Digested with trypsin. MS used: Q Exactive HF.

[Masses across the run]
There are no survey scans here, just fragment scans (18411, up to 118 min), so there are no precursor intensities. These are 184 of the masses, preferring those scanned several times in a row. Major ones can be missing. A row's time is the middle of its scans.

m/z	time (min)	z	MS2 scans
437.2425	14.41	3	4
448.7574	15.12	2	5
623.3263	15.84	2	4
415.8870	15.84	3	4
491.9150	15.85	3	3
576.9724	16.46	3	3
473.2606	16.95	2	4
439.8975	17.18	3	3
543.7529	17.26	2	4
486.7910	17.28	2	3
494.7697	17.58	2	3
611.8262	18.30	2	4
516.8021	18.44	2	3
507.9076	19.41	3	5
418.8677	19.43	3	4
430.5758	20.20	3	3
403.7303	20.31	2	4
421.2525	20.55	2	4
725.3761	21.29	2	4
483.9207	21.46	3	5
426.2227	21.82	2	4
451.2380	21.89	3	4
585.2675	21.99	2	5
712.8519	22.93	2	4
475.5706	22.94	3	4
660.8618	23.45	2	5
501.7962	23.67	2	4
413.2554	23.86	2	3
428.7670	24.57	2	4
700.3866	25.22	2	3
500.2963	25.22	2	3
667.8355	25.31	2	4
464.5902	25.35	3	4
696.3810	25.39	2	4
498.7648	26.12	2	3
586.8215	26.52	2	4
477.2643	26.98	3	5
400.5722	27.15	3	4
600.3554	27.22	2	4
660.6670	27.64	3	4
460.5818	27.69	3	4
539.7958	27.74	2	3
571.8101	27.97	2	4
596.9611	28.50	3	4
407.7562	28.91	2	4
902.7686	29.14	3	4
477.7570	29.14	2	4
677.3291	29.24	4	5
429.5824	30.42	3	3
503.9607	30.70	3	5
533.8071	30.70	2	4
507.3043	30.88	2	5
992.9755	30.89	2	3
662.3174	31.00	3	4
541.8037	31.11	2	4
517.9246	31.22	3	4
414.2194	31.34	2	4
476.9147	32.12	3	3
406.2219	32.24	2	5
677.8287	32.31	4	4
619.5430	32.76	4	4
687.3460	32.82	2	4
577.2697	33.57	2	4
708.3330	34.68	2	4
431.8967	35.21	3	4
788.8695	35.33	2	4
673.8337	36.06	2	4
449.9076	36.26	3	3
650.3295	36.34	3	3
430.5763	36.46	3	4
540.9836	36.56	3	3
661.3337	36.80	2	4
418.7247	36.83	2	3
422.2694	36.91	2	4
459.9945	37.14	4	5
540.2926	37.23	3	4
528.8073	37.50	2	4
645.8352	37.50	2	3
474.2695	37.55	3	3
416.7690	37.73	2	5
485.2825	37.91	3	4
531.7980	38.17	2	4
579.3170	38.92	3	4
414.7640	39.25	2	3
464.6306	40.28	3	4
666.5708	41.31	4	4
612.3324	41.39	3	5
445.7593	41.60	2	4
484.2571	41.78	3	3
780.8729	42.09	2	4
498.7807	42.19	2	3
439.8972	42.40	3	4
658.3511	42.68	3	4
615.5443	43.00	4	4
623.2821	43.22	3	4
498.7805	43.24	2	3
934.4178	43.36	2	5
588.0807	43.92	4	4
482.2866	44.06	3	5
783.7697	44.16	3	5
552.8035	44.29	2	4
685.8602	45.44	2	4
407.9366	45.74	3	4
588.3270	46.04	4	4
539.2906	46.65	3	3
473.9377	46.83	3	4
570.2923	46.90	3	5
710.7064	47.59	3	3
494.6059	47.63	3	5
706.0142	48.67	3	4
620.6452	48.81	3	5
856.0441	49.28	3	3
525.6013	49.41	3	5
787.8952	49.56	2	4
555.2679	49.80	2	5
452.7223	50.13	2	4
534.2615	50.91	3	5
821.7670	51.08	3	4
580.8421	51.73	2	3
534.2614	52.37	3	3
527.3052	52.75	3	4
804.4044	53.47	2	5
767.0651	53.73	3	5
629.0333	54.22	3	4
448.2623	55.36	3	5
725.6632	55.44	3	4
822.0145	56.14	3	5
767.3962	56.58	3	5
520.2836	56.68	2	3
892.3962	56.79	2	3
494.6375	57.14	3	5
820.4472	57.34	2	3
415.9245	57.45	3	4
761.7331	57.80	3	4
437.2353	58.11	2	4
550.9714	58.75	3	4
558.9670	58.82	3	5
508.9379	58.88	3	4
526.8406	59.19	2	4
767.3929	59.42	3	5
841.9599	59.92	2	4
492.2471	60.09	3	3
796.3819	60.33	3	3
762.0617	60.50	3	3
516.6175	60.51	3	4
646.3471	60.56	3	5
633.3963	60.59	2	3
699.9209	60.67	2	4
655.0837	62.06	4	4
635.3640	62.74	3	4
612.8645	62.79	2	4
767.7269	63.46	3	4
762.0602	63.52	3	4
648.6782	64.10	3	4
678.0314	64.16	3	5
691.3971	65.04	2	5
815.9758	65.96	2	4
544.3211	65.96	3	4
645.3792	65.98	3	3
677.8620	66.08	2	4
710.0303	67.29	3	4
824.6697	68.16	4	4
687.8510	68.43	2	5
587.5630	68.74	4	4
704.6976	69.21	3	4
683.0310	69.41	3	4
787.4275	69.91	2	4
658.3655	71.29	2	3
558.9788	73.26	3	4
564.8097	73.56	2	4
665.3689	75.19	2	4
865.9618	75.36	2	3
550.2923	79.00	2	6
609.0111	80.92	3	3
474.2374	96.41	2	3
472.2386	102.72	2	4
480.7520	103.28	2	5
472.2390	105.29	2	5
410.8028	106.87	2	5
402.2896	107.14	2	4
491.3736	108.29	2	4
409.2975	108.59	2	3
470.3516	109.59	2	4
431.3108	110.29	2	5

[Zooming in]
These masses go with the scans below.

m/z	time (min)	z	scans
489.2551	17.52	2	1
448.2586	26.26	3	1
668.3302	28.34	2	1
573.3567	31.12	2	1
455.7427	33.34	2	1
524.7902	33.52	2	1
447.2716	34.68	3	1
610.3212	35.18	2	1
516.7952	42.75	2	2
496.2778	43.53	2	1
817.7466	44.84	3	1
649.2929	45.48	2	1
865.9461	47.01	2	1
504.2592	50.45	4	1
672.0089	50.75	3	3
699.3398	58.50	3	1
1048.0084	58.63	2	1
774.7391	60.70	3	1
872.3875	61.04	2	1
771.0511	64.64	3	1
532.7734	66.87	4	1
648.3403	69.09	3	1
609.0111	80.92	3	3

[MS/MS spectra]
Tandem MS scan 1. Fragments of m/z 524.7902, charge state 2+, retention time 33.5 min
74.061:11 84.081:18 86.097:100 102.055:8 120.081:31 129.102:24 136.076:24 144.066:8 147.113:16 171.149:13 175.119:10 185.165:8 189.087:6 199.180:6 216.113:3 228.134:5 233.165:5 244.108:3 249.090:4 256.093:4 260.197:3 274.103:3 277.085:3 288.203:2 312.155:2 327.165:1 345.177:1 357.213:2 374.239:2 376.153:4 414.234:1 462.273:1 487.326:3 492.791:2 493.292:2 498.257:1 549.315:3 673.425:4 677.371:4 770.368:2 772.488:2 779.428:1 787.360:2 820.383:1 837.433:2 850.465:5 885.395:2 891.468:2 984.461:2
Match: M(ox)EVSVLNIK, 99%
Identified fragments:
84.081  immonium K-NH3
86.097  immonium L/I
102.055  immonium E
129.102  y1-H2O+
147.113  y1+
249.090  a2+
260.197  y2+
277.085  b2+
312.155  b3-CH4SO+
357.213  y3-NH3+
374.239  y3+
376.153  b3+
414.234  SVLN internal
487.326  y4+
492.791  parent-CH4SO++
493.292  parent-CH4SO++ 13C
498.257  b5-CH4SO+
673.425  y6+
772.488  y7+

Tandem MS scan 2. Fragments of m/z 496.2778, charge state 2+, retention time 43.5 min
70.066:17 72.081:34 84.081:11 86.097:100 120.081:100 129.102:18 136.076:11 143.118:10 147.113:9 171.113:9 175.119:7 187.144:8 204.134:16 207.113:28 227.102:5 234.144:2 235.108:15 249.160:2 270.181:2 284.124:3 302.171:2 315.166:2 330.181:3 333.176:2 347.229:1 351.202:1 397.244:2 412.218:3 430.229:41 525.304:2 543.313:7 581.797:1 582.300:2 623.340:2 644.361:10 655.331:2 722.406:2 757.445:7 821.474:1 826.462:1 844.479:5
Match: FSLTLPEGK, 99%
Identified fragments:
70.066  immonium P
84.081  immonium K-NH3
86.097  immonium L/I
120.081  immonium F
129.102  y1-H2O+
147.113  y1+
204.134  y2+
207.113  a2+
227.102  PE internal
235.108  b2+
284.124  PEG internal
302.171  SLT internal
315.166  y3-H2O+
330.181  b3-H2O+
333.176  y3+
412.218  y4-H2O+
430.229  y4+
525.304  y5-H2O+
543.313  y5+
644.361  y6+
757.445  y7+
826.462  y8-H2O+
844.479  y8+

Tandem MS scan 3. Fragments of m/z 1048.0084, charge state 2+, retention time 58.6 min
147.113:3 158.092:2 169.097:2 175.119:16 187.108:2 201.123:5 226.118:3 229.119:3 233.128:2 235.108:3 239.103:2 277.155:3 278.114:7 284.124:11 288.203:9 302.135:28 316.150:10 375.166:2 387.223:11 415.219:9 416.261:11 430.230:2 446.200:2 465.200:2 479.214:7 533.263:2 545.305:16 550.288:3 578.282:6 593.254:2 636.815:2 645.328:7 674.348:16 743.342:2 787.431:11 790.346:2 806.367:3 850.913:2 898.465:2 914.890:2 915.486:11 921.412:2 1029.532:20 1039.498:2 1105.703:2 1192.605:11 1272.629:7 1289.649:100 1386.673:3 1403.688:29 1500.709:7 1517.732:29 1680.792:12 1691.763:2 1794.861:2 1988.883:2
Match: VSDLYNNPYNQLEEQLR, 99%
Identified fragments:
158.092  y1-NH3+
169.097  b2-H2O+
175.119  y1+
187.108  b2+
201.123  DL-CO internal
229.119  DL internal
277.155  LY internal
278.114  YN internal
284.124  b3-H2O+
288.203  y2+
302.135  b3+
316.150  SDL internal
375.166  NPY internal
387.223  a4+
415.219  b4+
416.261  y3+
479.214  SDLY internal
545.305  y4+
550.288  a5+
578.282  b5+
636.815  y10-NH3++
645.328  y10++
674.348  y5+
787.431  y6+
806.367  b7+
898.465  y7-NH3+
915.486  y7+
1029.532  y8+
1039.498  parent-NH3++
1192.605  y9+
1272.629  y10-NH3+
1289.649  y10+
1386.673  y11-NH3+
1403.688  y11+
1500.709  y12-NH3+
1517.732  y12+
1680.792  y13+

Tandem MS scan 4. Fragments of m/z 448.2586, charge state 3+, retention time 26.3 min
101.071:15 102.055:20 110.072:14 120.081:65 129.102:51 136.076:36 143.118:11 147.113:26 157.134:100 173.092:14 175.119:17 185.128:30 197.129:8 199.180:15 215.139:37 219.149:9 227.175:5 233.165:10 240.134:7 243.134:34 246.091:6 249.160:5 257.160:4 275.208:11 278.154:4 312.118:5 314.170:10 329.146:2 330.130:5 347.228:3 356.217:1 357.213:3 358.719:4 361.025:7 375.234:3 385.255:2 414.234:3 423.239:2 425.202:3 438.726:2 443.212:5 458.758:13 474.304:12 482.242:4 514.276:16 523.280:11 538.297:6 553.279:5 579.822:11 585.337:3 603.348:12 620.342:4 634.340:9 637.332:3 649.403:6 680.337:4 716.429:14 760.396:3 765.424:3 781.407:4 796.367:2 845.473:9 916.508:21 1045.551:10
Match: ALIEAELEAQKK, 99%
Identified fragments:
101.071  immonium Q
102.055  immonium E
129.102  y1-H2O+
147.113  y1+
157.134  a2+
185.128  b2+
275.208  y2+
312.118  EAE-H2O internal
314.170  IEA internal
329.146  EAQ internal
330.130  EAE internal
356.217  LIE internal
358.719  y6++
385.255  y3-H2O+
414.234  y7-H2O++
423.239  y7++
443.212  IEAE internal
458.758  y8++
474.304  y4+
514.276  y9-H2O++
523.280  y9++
579.822  y10++
585.337  y5-H2O+
603.348  y5+
716.429  y6+
845.473  y7+
916.508  y8+
1045.551  y9+

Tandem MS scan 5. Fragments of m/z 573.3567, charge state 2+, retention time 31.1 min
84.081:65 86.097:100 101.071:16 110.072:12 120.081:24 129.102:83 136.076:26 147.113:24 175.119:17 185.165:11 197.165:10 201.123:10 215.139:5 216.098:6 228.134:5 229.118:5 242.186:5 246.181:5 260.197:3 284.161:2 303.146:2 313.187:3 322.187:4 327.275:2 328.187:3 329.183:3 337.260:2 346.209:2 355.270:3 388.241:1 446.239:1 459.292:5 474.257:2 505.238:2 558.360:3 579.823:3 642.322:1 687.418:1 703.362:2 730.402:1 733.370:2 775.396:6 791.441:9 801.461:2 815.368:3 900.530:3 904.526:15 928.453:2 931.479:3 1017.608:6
Match: KLLGFQNVVK, 99%
Identified fragments:
84.081  immonium K-NH3
86.097  immonium L/I
101.071  immonium Q
120.081  immonium F
129.102  y1-H2O+
147.113  y1+
242.186  b2+
246.181  y2+
313.187  NVV internal
327.275  a3+
337.260  b3-H2O+
355.270  b3+
446.239  LGFQ internal
459.292  y4+
687.418  b6+
791.441  y7+
801.461  b7+
900.530  b8+
904.526  y8+
1017.608  y9+

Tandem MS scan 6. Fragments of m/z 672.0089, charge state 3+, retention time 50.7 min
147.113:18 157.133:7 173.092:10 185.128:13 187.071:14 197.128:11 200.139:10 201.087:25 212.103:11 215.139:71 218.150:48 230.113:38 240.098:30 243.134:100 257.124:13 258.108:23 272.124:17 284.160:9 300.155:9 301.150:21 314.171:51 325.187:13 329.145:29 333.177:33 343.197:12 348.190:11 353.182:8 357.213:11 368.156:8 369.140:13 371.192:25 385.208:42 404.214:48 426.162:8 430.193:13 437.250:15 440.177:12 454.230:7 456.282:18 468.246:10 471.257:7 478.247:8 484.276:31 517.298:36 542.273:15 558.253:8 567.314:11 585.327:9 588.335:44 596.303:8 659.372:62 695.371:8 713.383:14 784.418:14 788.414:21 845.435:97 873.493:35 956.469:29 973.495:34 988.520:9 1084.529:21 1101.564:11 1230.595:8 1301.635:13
Match: LEAAVTQAEQQGEAALADAK, 99%
Identified fragments:
147.113  y1+
157.133  AL-CO internal
173.092  EA-CO internal
185.128  AL internal
187.071  GE internal
200.139  y2-H2O+
201.087  EA internal
212.103  TQ-H2O internal
215.139  a2+
218.150  y2+
230.113  TQ internal
240.098  EQ-H2O internal
243.134  b2+
257.124  QQ internal
258.108  EQ internal
272.124  EAA internal
300.155  LAD internal
301.150  TQA internal
314.171  b3+
329.145  QAE internal
333.177  y3+
343.197  AAVT internal
357.213  a4+
371.192  EAAV internal
385.208  b4+
404.214  y4+
430.193  TQAE internal
456.282  a5+
478.247  y10-H2O++
484.276  b5+
517.298  y5+
542.273  y11-H2O++
567.314  b6-H2O+
585.327  b6+
588.335  y6+
659.372  y7+
695.371  b7-H2O+
713.383  b7+
784.418  b8+
788.414  y8+
845.435  y9+
956.469  y10-NH3+
973.495  y10+
1084.529  y11-NH3+
1230.595  y12+
1301.635  y13+

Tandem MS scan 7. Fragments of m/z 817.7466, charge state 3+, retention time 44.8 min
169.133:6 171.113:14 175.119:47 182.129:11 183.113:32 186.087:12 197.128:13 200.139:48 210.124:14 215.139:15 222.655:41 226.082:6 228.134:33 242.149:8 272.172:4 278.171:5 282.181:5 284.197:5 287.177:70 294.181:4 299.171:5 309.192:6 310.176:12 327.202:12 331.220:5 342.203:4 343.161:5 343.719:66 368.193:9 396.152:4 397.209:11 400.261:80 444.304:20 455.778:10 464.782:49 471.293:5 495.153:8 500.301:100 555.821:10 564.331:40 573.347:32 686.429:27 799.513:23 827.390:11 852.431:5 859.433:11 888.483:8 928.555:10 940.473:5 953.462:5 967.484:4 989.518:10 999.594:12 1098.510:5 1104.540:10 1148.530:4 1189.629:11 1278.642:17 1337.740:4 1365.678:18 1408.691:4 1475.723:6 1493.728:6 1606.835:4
Match: QVVSSSEQLQSC(triox)QAEIIELRR, 90%
Identified fragments:
175.119  y1+
200.139  a2+
210.124  b2-H2O+
222.655  y3++
228.134  b2+
242.149  QL internal
278.171  y4-H2O++
287.177  y4++
309.192  b3-H2O+
310.176  b3-NH3+
327.202  b3+
331.220  y2+
343.719  y5++
397.209  b4-NH3+
400.261  y6++
444.304  y3+
455.778  y7-H2O++
464.782  y7++
495.153  QSC(triox)Q internal
500.301  y8++
555.821  y9-NH3++
564.331  y9++
573.347  y4+
686.429  y5+
799.513  y6+
827.390  b8-H2O+
859.433  y14-NH3++
928.555  y7+
940.473  b9-H2O+
999.594  y8+
1278.642  y10+
1365.678  y11+
1475.723  y12-H2O+
1493.728  y12+

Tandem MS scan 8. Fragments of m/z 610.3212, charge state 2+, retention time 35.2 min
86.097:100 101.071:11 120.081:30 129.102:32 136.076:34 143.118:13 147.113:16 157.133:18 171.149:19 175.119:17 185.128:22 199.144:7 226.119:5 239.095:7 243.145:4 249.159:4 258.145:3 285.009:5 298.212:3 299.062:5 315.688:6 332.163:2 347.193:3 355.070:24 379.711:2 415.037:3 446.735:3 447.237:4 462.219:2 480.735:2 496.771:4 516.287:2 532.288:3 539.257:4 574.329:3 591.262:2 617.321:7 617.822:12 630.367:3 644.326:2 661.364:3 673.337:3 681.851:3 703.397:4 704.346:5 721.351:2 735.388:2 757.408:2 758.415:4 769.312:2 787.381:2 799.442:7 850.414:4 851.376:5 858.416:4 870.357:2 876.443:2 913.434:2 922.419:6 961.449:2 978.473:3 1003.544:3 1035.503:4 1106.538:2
Match: IALSMIEDAEK, 90%
Identified fragments:
86.097  immonium L/I
129.102  y1-H2O+
147.113  y1+
157.133  a2+
185.128  b2+
258.145  y2-H2O+
298.212  b3+
332.163  LSM internal
347.193  y3+
462.219  y4+
516.287  b5+
591.262  y5+
704.346  y6+
758.415  b7+
922.419  y8+
1035.503  y9+
1106.538  y10+

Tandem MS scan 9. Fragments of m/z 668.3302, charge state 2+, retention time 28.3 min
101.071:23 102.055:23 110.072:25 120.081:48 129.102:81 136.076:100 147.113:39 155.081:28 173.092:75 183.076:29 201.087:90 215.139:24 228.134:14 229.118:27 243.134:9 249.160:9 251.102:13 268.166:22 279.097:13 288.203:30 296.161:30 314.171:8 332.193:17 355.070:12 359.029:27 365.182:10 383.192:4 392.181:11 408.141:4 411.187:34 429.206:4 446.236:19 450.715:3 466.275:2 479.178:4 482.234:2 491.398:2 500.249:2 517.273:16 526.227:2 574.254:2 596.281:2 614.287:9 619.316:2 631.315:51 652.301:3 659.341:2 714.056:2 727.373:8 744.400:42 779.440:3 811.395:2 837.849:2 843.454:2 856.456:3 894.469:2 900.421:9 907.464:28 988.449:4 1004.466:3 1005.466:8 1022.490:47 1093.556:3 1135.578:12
Match: EAIDYLNANGQK, 99%
Identified fragments:
101.071  immonium Q
102.055  a1+
129.102  y1-H2O+
136.076  immonium Y
147.113  y1+
173.092  a2+
183.076  b2-H2O+
201.087  b2+
228.134  LN internal
229.118  ID internal
251.102  DY-CO internal
279.097  DY internal
296.161  b3-H2O+
314.171  b3+
332.193  y3+
392.181  IDY internal
411.187  b4-H2O+
446.236  y4+
500.249  y5-NH3+
517.273  y5+
574.254  b5-H2O+
614.287  y6-NH3+
631.315  y6+
727.373  y7-NH3+
744.400  y7+
907.464  y8+
1004.466  b9+
1005.466  y9-NH3+
1022.490  y9+
1135.578  y10+

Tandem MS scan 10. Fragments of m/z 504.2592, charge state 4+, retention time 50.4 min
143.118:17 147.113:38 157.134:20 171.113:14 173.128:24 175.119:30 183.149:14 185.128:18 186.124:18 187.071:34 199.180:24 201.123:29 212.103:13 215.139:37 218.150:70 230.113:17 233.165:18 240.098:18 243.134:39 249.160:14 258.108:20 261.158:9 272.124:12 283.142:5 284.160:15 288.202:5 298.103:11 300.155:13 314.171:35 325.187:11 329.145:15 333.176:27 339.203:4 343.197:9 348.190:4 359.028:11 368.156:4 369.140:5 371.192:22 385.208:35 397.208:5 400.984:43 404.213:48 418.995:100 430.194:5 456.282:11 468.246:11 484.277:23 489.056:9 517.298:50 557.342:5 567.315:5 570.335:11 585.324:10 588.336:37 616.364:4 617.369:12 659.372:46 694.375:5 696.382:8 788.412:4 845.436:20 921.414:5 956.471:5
The same neutral mass as scan 6, at another charge and at about the same time. Shared peaks include scan 6's y2+, y3+, y4+, y5+, y6+, y7+, y8+ and y9+.
Match: LEAAVTQAEQQGEAALADAK, 99%
Identified fragments:
143.118  AV-CO internal
147.113  y1+
157.134  AL-CO internal
171.113  AV internal
185.128  AL internal
187.071  GE internal
201.123  y2-NH3+
212.103  TQ-H2O internal
215.139  a2+
218.150  y2+
230.113  TQ internal
240.098  EQ-H2O internal
243.134  b2+
258.108  EQ internal
272.124  EAA internal
300.155  LAD internal
314.171  b3+
329.145  QAE internal
333.176  y3+
343.197  AAVT internal
371.192  EAAV internal
385.208  b4+
404.213  y4+
430.194  TQAE internal
456.282  a5+
484.277  b5+
517.298  y5+
567.315  b6-H2O+
585.324  b6+
588.336  y6+
659.372  y7+
788.412  y8+
845.436  y9+
956.471  y10-NH3+

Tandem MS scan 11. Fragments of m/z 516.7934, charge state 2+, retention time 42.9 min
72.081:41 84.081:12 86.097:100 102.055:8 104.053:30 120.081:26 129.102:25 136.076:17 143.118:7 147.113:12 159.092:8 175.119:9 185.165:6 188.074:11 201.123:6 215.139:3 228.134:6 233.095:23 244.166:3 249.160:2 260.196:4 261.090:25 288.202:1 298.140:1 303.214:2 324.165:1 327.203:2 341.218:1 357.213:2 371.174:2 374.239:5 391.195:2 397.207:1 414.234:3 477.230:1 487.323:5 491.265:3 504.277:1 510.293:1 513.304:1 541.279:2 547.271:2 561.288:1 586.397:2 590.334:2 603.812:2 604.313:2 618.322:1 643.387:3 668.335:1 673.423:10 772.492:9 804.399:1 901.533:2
Compared with scan 1, the neutral mass is about 15.99 Da lighter. Shared peaks include that scan's y1+, y2+, y3+, y4+, y6+ and y7+. Moved by the same mass: scan 1's b2+ to 261.090.
Match: MEVSVLNIK, 99%
Identified fragments:
72.081  immonium V
84.081  immonium K-NH3
86.097  immonium L/I
102.055  immonium E
104.053  immonium M
129.102  y1-H2O+
147.113  y1+
228.134  LN internal
233.095  a2+
244.166  y4++
260.196  y2+
261.090  b2+
327.203  VLN internal
341.218  LNI internal
357.213  y3-NH3+
374.239  y3+
414.234  SVLN internal
487.323  y4+
586.397  y5+
673.423  y6+
772.492  y7+
901.533  y8+

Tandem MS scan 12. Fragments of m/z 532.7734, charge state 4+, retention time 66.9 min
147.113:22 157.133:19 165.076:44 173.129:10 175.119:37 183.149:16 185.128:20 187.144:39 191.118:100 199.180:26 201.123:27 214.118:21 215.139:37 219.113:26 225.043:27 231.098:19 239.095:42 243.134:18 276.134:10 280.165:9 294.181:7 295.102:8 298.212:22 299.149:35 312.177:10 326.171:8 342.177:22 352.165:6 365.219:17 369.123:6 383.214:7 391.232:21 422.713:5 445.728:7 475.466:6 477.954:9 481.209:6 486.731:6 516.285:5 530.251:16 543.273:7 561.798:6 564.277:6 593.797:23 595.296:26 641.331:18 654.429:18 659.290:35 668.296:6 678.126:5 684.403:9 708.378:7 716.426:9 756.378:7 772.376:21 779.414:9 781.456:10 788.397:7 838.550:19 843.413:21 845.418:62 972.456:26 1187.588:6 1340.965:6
Match: VNQIGSLTETLEAIEM(ox)AHR, 99%
Identified fragments:
175.119  y1+
214.118  b2+
312.177  y2+
342.177  b3+
383.214  y3+
486.731  y8++
530.251  y4+
543.273  y9++
561.798  y10-CH4SO++
593.797  y10++
595.296  y5-CH4SO+
659.290  y5+
708.378  y6-CH4SO+
756.378  y13-H2O++
772.376  y6+
779.414  y7-CH4SO+
843.413  y7+
972.456  y8+

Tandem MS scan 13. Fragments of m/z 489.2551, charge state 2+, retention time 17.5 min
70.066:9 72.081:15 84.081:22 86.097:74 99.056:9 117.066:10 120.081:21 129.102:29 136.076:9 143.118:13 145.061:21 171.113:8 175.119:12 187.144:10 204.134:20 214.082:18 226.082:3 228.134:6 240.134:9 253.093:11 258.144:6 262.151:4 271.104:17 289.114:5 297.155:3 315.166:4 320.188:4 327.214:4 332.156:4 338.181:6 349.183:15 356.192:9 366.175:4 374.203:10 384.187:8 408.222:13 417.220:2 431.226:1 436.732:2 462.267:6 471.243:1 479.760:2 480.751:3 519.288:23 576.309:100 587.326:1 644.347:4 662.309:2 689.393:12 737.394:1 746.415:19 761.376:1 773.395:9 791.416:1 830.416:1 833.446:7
Match: GSSGLGGISSR, 99%
Identified fragments:
86.097  immonium L/I
117.066  a2+
143.118  GL-CO internal
145.061  b2+
171.113  GL internal
175.119  y1+
214.082  b3-H2O+
228.134  GLG internal
240.134  SGL-H2O internal
258.144  SGL internal
262.151  y2+
271.104  b4-H2O+
289.114  b4+
315.166  SGLG internal
332.156  y3-NH3+
349.183  y3+
384.187  b5-H2O+
408.222  y9-H2O++
462.267  y4+
519.288  y5+
576.309  y6+
689.393  y7+
746.415  y8+
833.446  y9+

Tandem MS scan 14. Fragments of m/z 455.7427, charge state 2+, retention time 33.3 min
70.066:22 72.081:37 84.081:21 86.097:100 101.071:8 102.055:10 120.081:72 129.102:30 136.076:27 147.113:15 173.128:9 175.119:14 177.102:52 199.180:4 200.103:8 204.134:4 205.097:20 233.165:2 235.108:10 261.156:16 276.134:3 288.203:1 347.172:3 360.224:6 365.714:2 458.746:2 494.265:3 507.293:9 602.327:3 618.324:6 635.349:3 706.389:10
Match: GFAQFVGGK, 99%
Identified fragments:
72.081  immonium V
84.081  immonium K-NH3
101.071  immonium Q
120.081  immonium F
129.102  y1-H2O+
147.113  y1+
177.102  a2+
200.103  AQ internal
204.134  y2+
205.097  b2+
261.156  y3+
276.134  b3+
347.172  FAQ internal
360.224  y4+
507.293  y5+
618.324  y6-NH3+
635.349  y6+
706.389  y7+

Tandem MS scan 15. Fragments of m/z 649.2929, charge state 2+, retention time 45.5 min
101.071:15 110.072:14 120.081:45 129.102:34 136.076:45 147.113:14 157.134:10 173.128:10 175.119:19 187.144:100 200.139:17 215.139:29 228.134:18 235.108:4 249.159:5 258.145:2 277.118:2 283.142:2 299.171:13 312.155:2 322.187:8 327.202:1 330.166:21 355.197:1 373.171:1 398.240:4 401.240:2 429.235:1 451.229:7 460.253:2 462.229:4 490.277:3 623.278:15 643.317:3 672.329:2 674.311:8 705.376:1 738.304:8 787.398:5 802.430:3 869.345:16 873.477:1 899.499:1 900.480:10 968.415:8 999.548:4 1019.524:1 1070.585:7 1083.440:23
Match: TIDVMDGDEFR, 99%
Identified fragments:
120.081  immonium F
175.119  y1+
187.144  a2+
215.139  b2+
277.118  EF internal
312.155  b3-H2O+
322.187  y2+
330.166  b3+
401.240  a4+
429.235  b4+
451.229  y3+
623.278  y5+
738.304  y6+
869.345  y7+
968.415  y8+
1083.440  y9+

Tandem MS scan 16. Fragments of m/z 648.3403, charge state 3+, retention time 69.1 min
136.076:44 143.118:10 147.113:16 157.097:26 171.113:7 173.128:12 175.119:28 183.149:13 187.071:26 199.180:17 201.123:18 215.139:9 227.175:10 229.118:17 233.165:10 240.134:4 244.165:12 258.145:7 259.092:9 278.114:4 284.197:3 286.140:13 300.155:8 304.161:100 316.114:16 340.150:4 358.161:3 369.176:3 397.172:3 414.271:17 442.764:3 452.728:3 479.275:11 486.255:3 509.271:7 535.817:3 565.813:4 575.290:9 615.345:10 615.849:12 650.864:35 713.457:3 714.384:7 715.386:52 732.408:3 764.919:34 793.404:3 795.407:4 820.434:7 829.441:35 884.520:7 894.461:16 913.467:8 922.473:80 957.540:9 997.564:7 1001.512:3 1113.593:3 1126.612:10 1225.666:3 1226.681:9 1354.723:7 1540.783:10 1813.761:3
Match: VGEEVEAVILTLDRDER, 99%
Identified fragments:
143.118  AV-CO internal
157.097  b2+
171.113  AV internal
175.119  y1+
187.071  GE internal
199.180  IL-CO internal
201.123  EV-CO internal
215.139  LT internal
227.175  IL internal
229.118  EV internal
258.145  a3+
259.092  EE internal
284.197  AVI internal
286.140  b3+
300.155  VEA internal
304.161  y2+
316.114  GEE internal
340.150  EEV-H2O internal
358.161  EEV internal
397.172  b4-H2O+
452.728  y7++
509.271  y8++
565.813  y9++
575.290  y4+
615.345  y10++
615.849  y10++ 13C
650.864  y11++
715.386  y12++
764.919  y13++
820.434  b15++
829.441  y14++
913.467  y16-H2O++
922.473  y16++
1113.593  y9-NH3+

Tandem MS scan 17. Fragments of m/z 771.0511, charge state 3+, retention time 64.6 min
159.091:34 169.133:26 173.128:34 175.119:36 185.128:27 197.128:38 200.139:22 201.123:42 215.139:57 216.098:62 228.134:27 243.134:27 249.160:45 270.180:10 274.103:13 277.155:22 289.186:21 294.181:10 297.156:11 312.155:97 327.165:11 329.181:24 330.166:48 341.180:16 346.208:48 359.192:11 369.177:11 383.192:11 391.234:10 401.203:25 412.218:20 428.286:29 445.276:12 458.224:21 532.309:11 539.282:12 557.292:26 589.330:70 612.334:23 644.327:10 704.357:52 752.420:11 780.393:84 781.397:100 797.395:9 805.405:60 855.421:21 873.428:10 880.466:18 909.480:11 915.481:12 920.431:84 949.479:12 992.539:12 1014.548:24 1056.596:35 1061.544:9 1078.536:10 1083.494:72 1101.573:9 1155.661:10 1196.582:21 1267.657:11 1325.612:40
Match: DTLAGVSGATIELYDTDGSVGAAK, 99%
Identified fragments:
185.128  LA internal
197.128  TL-H2O internal
200.139  y2-H2O+
201.123  y2-NH3+
215.139  TL internal
216.098  SGA internal
228.134  AGV internal
243.134  IE internal
249.160  LY-CO internal
274.103  TDG internal
277.155  LY internal
289.186  y3+
312.155  b3-H2O+
329.181  y4-NH3+
330.166  b3+
346.208  y4+
383.192  b4-H2O+
401.203  b4+
445.276  y5+
458.224  b5+
532.309  y6+
539.282  b6-H2O+
557.292  b6+
589.330  y7+
644.327  b7+
704.357  y8+
805.405  y9+
855.421  b10-H2O+
873.428  b10+
920.431  y10+
1083.494  y11+
1196.582  y12+
1325.612  y13+

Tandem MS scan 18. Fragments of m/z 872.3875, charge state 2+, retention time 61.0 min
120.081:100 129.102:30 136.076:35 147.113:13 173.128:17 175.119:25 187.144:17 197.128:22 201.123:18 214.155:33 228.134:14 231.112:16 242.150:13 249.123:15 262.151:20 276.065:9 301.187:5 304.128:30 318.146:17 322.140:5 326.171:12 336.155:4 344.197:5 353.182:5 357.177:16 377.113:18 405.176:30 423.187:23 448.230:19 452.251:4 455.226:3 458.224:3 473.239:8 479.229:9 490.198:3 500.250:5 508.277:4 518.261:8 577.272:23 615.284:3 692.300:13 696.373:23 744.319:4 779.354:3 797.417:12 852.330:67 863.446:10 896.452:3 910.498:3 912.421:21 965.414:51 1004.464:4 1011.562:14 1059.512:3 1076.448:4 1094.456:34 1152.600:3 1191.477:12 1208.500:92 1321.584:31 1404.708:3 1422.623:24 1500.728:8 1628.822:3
Match: SSFTLNEIC(cam)DEWSR, 99%
Identified fragments:
120.081  immonium F
175.119  y1+
228.134  LN internal
231.112  FT-H2O internal
249.123  FT internal
262.151  y2+
276.065  C(cam)D internal
304.128  b3-H2O+
318.146  SFT-H2O internal
322.140  b3+
336.155  SFT internal
357.177  LNE internal
405.176  b4-H2O+
423.187  b4+
448.230  y3+
458.224  TLNE internal
518.261  b5-H2O+
577.272  y4+
692.300  y5+
779.354  b7+
852.330  y6+
965.414  y7+
1076.448  y8-H2O+
1094.456  y8+
1191.477  y9-NH3+
1208.500  y9+
1321.584  y10+
1422.623  y11+

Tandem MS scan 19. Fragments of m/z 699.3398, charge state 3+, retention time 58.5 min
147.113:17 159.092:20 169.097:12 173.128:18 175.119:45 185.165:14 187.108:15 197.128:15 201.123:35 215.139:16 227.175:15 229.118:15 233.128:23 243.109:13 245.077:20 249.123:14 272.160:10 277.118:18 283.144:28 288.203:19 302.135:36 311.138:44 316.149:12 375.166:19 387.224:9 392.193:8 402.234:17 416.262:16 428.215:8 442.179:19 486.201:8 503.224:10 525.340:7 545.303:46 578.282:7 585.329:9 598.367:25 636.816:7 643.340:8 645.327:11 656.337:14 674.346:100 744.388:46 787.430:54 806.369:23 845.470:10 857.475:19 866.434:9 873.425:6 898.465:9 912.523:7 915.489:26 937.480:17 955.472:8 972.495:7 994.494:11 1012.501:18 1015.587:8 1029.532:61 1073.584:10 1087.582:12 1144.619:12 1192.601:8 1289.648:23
Match: VSDLYNNPYNQLEEQLR isolated at M+1, 90%
Identified fragments:
169.097  b2-H2O+
175.119  y1+
187.108  b2+
201.123  DL-CO internal
229.118  DL internal
243.109  NQ internal
288.203  y2+
302.135  b3+
316.149  SDL internal
375.166  NPY internal
416.262  y3+
503.224  PYNQ internal
545.303  y4+
578.282  b5+
636.816  y10-NH3++
645.327  y10++
656.337  y5-H2O+
674.346  y5+
787.430  y6+
806.369  b7+
898.465  y7-NH3+
915.489  y7+
1012.501  y8-NH3+
1029.532  y8+
1192.601  y9+
1289.648  y10+

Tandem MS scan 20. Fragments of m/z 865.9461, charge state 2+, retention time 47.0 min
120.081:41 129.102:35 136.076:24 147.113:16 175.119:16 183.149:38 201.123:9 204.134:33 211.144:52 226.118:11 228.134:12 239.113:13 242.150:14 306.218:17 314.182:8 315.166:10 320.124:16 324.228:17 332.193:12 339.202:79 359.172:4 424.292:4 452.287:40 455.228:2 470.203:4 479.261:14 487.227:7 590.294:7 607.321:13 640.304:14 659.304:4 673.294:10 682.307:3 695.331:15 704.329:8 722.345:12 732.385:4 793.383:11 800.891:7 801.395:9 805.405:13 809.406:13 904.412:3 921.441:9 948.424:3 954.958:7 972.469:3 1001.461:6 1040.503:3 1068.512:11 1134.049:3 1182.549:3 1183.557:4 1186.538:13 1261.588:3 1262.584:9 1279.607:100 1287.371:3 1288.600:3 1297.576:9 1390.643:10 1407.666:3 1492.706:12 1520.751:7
Match: IPLQPNFQADQFQGK, 99%
Identified fragments:
120.081  immonium F
129.102  y1-H2O+
147.113  y1+
183.149  a2+
204.134  y2+
211.144  b2+
226.118  QP internal
242.150  LQ internal
306.218  b3-H2O+
314.182  y3-H2O+
315.166  y3-NH3+
324.228  b3+
332.193  y3+
339.202  PLQ internal
359.172  PNF internal
424.292  a4+
452.287  b4+
479.261  y4+
487.227  QPNF internal
590.294  y5-NH3+
607.321  y5+
640.304  y11++
673.294  PNFQAD internal
695.331  y12-H2O++
722.345  y6+
793.383  y7+
800.891  y14-NH3++
801.395  y14-NH3++ 13C
809.406  y14++
904.412  y8-NH3+
921.441  y8+
1068.512  y9+
1182.549  y10+
1183.557  y10+ 13C
1261.588  y11-H2O+
1262.584  y11-NH3+
1279.607  y11+
1390.643  y12-NH3+
1407.666  y12+
1520.751  y13+

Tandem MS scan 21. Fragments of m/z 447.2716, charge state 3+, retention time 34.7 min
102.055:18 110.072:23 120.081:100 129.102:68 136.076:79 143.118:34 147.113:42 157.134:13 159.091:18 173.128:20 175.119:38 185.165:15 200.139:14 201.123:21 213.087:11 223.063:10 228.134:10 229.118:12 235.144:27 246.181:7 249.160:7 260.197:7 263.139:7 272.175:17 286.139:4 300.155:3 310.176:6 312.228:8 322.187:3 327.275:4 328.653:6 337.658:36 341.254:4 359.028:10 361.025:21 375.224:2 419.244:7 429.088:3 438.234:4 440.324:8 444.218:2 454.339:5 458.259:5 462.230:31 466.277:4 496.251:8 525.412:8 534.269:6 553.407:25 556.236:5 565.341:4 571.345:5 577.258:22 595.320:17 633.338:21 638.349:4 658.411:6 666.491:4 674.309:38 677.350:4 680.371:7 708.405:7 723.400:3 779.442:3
Match: KIVVLLPDTGER, 95%
Identified fragments:
102.055  immonium E
175.119  y1+
312.228  IVV internal
328.653  y6-H2O++
337.658  y6++
341.254  b3+
440.324  b4+
444.218  y4-H2O+
462.230  y4+
525.412  a5+
553.407  b5+
577.258  y5+
666.491  b6+
674.309  y6+

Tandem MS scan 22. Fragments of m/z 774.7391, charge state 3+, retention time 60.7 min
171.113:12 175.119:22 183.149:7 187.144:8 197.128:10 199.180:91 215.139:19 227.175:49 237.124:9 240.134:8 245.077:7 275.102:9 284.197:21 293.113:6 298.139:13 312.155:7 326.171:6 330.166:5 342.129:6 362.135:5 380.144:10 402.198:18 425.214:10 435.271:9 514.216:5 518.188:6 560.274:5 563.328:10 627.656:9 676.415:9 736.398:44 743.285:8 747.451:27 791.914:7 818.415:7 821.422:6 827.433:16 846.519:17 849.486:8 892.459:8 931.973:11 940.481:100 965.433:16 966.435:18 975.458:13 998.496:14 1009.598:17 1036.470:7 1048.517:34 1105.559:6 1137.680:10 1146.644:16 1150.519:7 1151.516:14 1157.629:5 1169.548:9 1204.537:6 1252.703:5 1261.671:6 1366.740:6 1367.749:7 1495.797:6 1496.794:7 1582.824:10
Match: ILTDPEASENDKYVALQFLR, 99%
Identified fragments:
171.113  VA internal
175.119  y1+
187.144  LT-CO internal
197.128  LT-H2O internal
199.180  a2+
215.139  LT internal
227.175  b2+
284.197  VAL internal
298.139  PEA internal
312.155  LTD-H2O internal
330.166  LTD internal
342.129  DPE internal
435.271  y3+
514.216  PEASE internal
563.328  y4+
676.415  y5+
747.451  y6+
791.914  y13++
827.433  y14++
846.519  y7+
931.973  y16-NH3++
940.481  y16++
1048.517  y18++
1137.680  y9+
1252.703  y10+
1366.740  y11+
1367.749  y11+ 13C
1495.797  y12+
1496.794  y12+ 13C
1582.824  y13+

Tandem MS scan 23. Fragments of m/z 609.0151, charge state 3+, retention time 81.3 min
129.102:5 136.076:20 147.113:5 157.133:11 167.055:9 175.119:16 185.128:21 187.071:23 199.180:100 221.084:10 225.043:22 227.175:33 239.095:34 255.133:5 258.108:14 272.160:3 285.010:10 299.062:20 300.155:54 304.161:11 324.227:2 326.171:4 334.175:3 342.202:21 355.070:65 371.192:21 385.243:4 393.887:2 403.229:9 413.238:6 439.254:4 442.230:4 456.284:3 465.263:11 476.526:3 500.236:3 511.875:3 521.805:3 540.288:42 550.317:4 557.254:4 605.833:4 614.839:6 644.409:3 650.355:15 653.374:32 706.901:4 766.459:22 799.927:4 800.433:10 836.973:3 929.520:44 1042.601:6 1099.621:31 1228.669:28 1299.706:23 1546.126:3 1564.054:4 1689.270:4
Match: LIDALAEGLYLLHVER, 99%
Identified fragments:
136.076  immonium Y
157.133  AL-CO internal
175.119  y1+
185.128  AL internal
187.071  DA internal
199.180  a2+
227.175  b2+
258.108  AEG internal
300.155  IDA internal
304.161  y2+
334.175  GLY internal
342.202  b3+
371.192  DALA internal
385.243  a4+
403.229  y3+
413.238  b4+
465.263  y7++
521.805  y8++
540.288  y4+
550.317  y9++
605.833  y10-H2O++
614.839  y10++
650.355  y11++
653.374  y5+
706.901  y12++
766.459  y6+
799.927  y14++
929.520  y7+
1042.601  y8+
1099.621  y9+
1228.669  y10+
1299.706  y11+

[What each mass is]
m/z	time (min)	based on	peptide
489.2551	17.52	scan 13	GSSGLGGISSR
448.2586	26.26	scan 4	ALIEAELEAQKK
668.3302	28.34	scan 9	EAIDYLNANGQK
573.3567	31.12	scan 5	KLLGFQNVVK
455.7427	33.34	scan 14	GFAQFVGGK
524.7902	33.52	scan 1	M(ox)EVSVLNIK
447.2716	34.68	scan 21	KIVVLLPDTGER
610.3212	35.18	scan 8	IALSMIEDAEK
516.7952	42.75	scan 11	MEVSVLNIK
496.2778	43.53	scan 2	FSLTLPEGK
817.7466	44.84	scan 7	QVVSSSEQLQSC(triox)QAEIIELRR
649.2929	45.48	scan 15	TIDVMDGDEFR
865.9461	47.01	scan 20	IPLQPNFQADQFQGK
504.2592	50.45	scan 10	LEAAVTQAEQQGEAALADAK
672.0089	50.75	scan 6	LEAAVTQAEQQGEAALADAK
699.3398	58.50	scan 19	VSDLYNNPYNQLEEQLR isolated at M+1
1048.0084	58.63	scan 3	VSDLYNNPYNQLEEQLR
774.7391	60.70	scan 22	ILTDPEASENDKYVALQFLR
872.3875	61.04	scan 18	SSFTLNEIC(cam)DEWSR
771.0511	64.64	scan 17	DTLAGVSGATIELYDTDGSVGAAK
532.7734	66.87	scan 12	VNQIGSLTETLEAIEM(ox)AHR
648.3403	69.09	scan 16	VGEEVEAVILTLDRDER
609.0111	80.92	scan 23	LIDALAEGLYLLHVER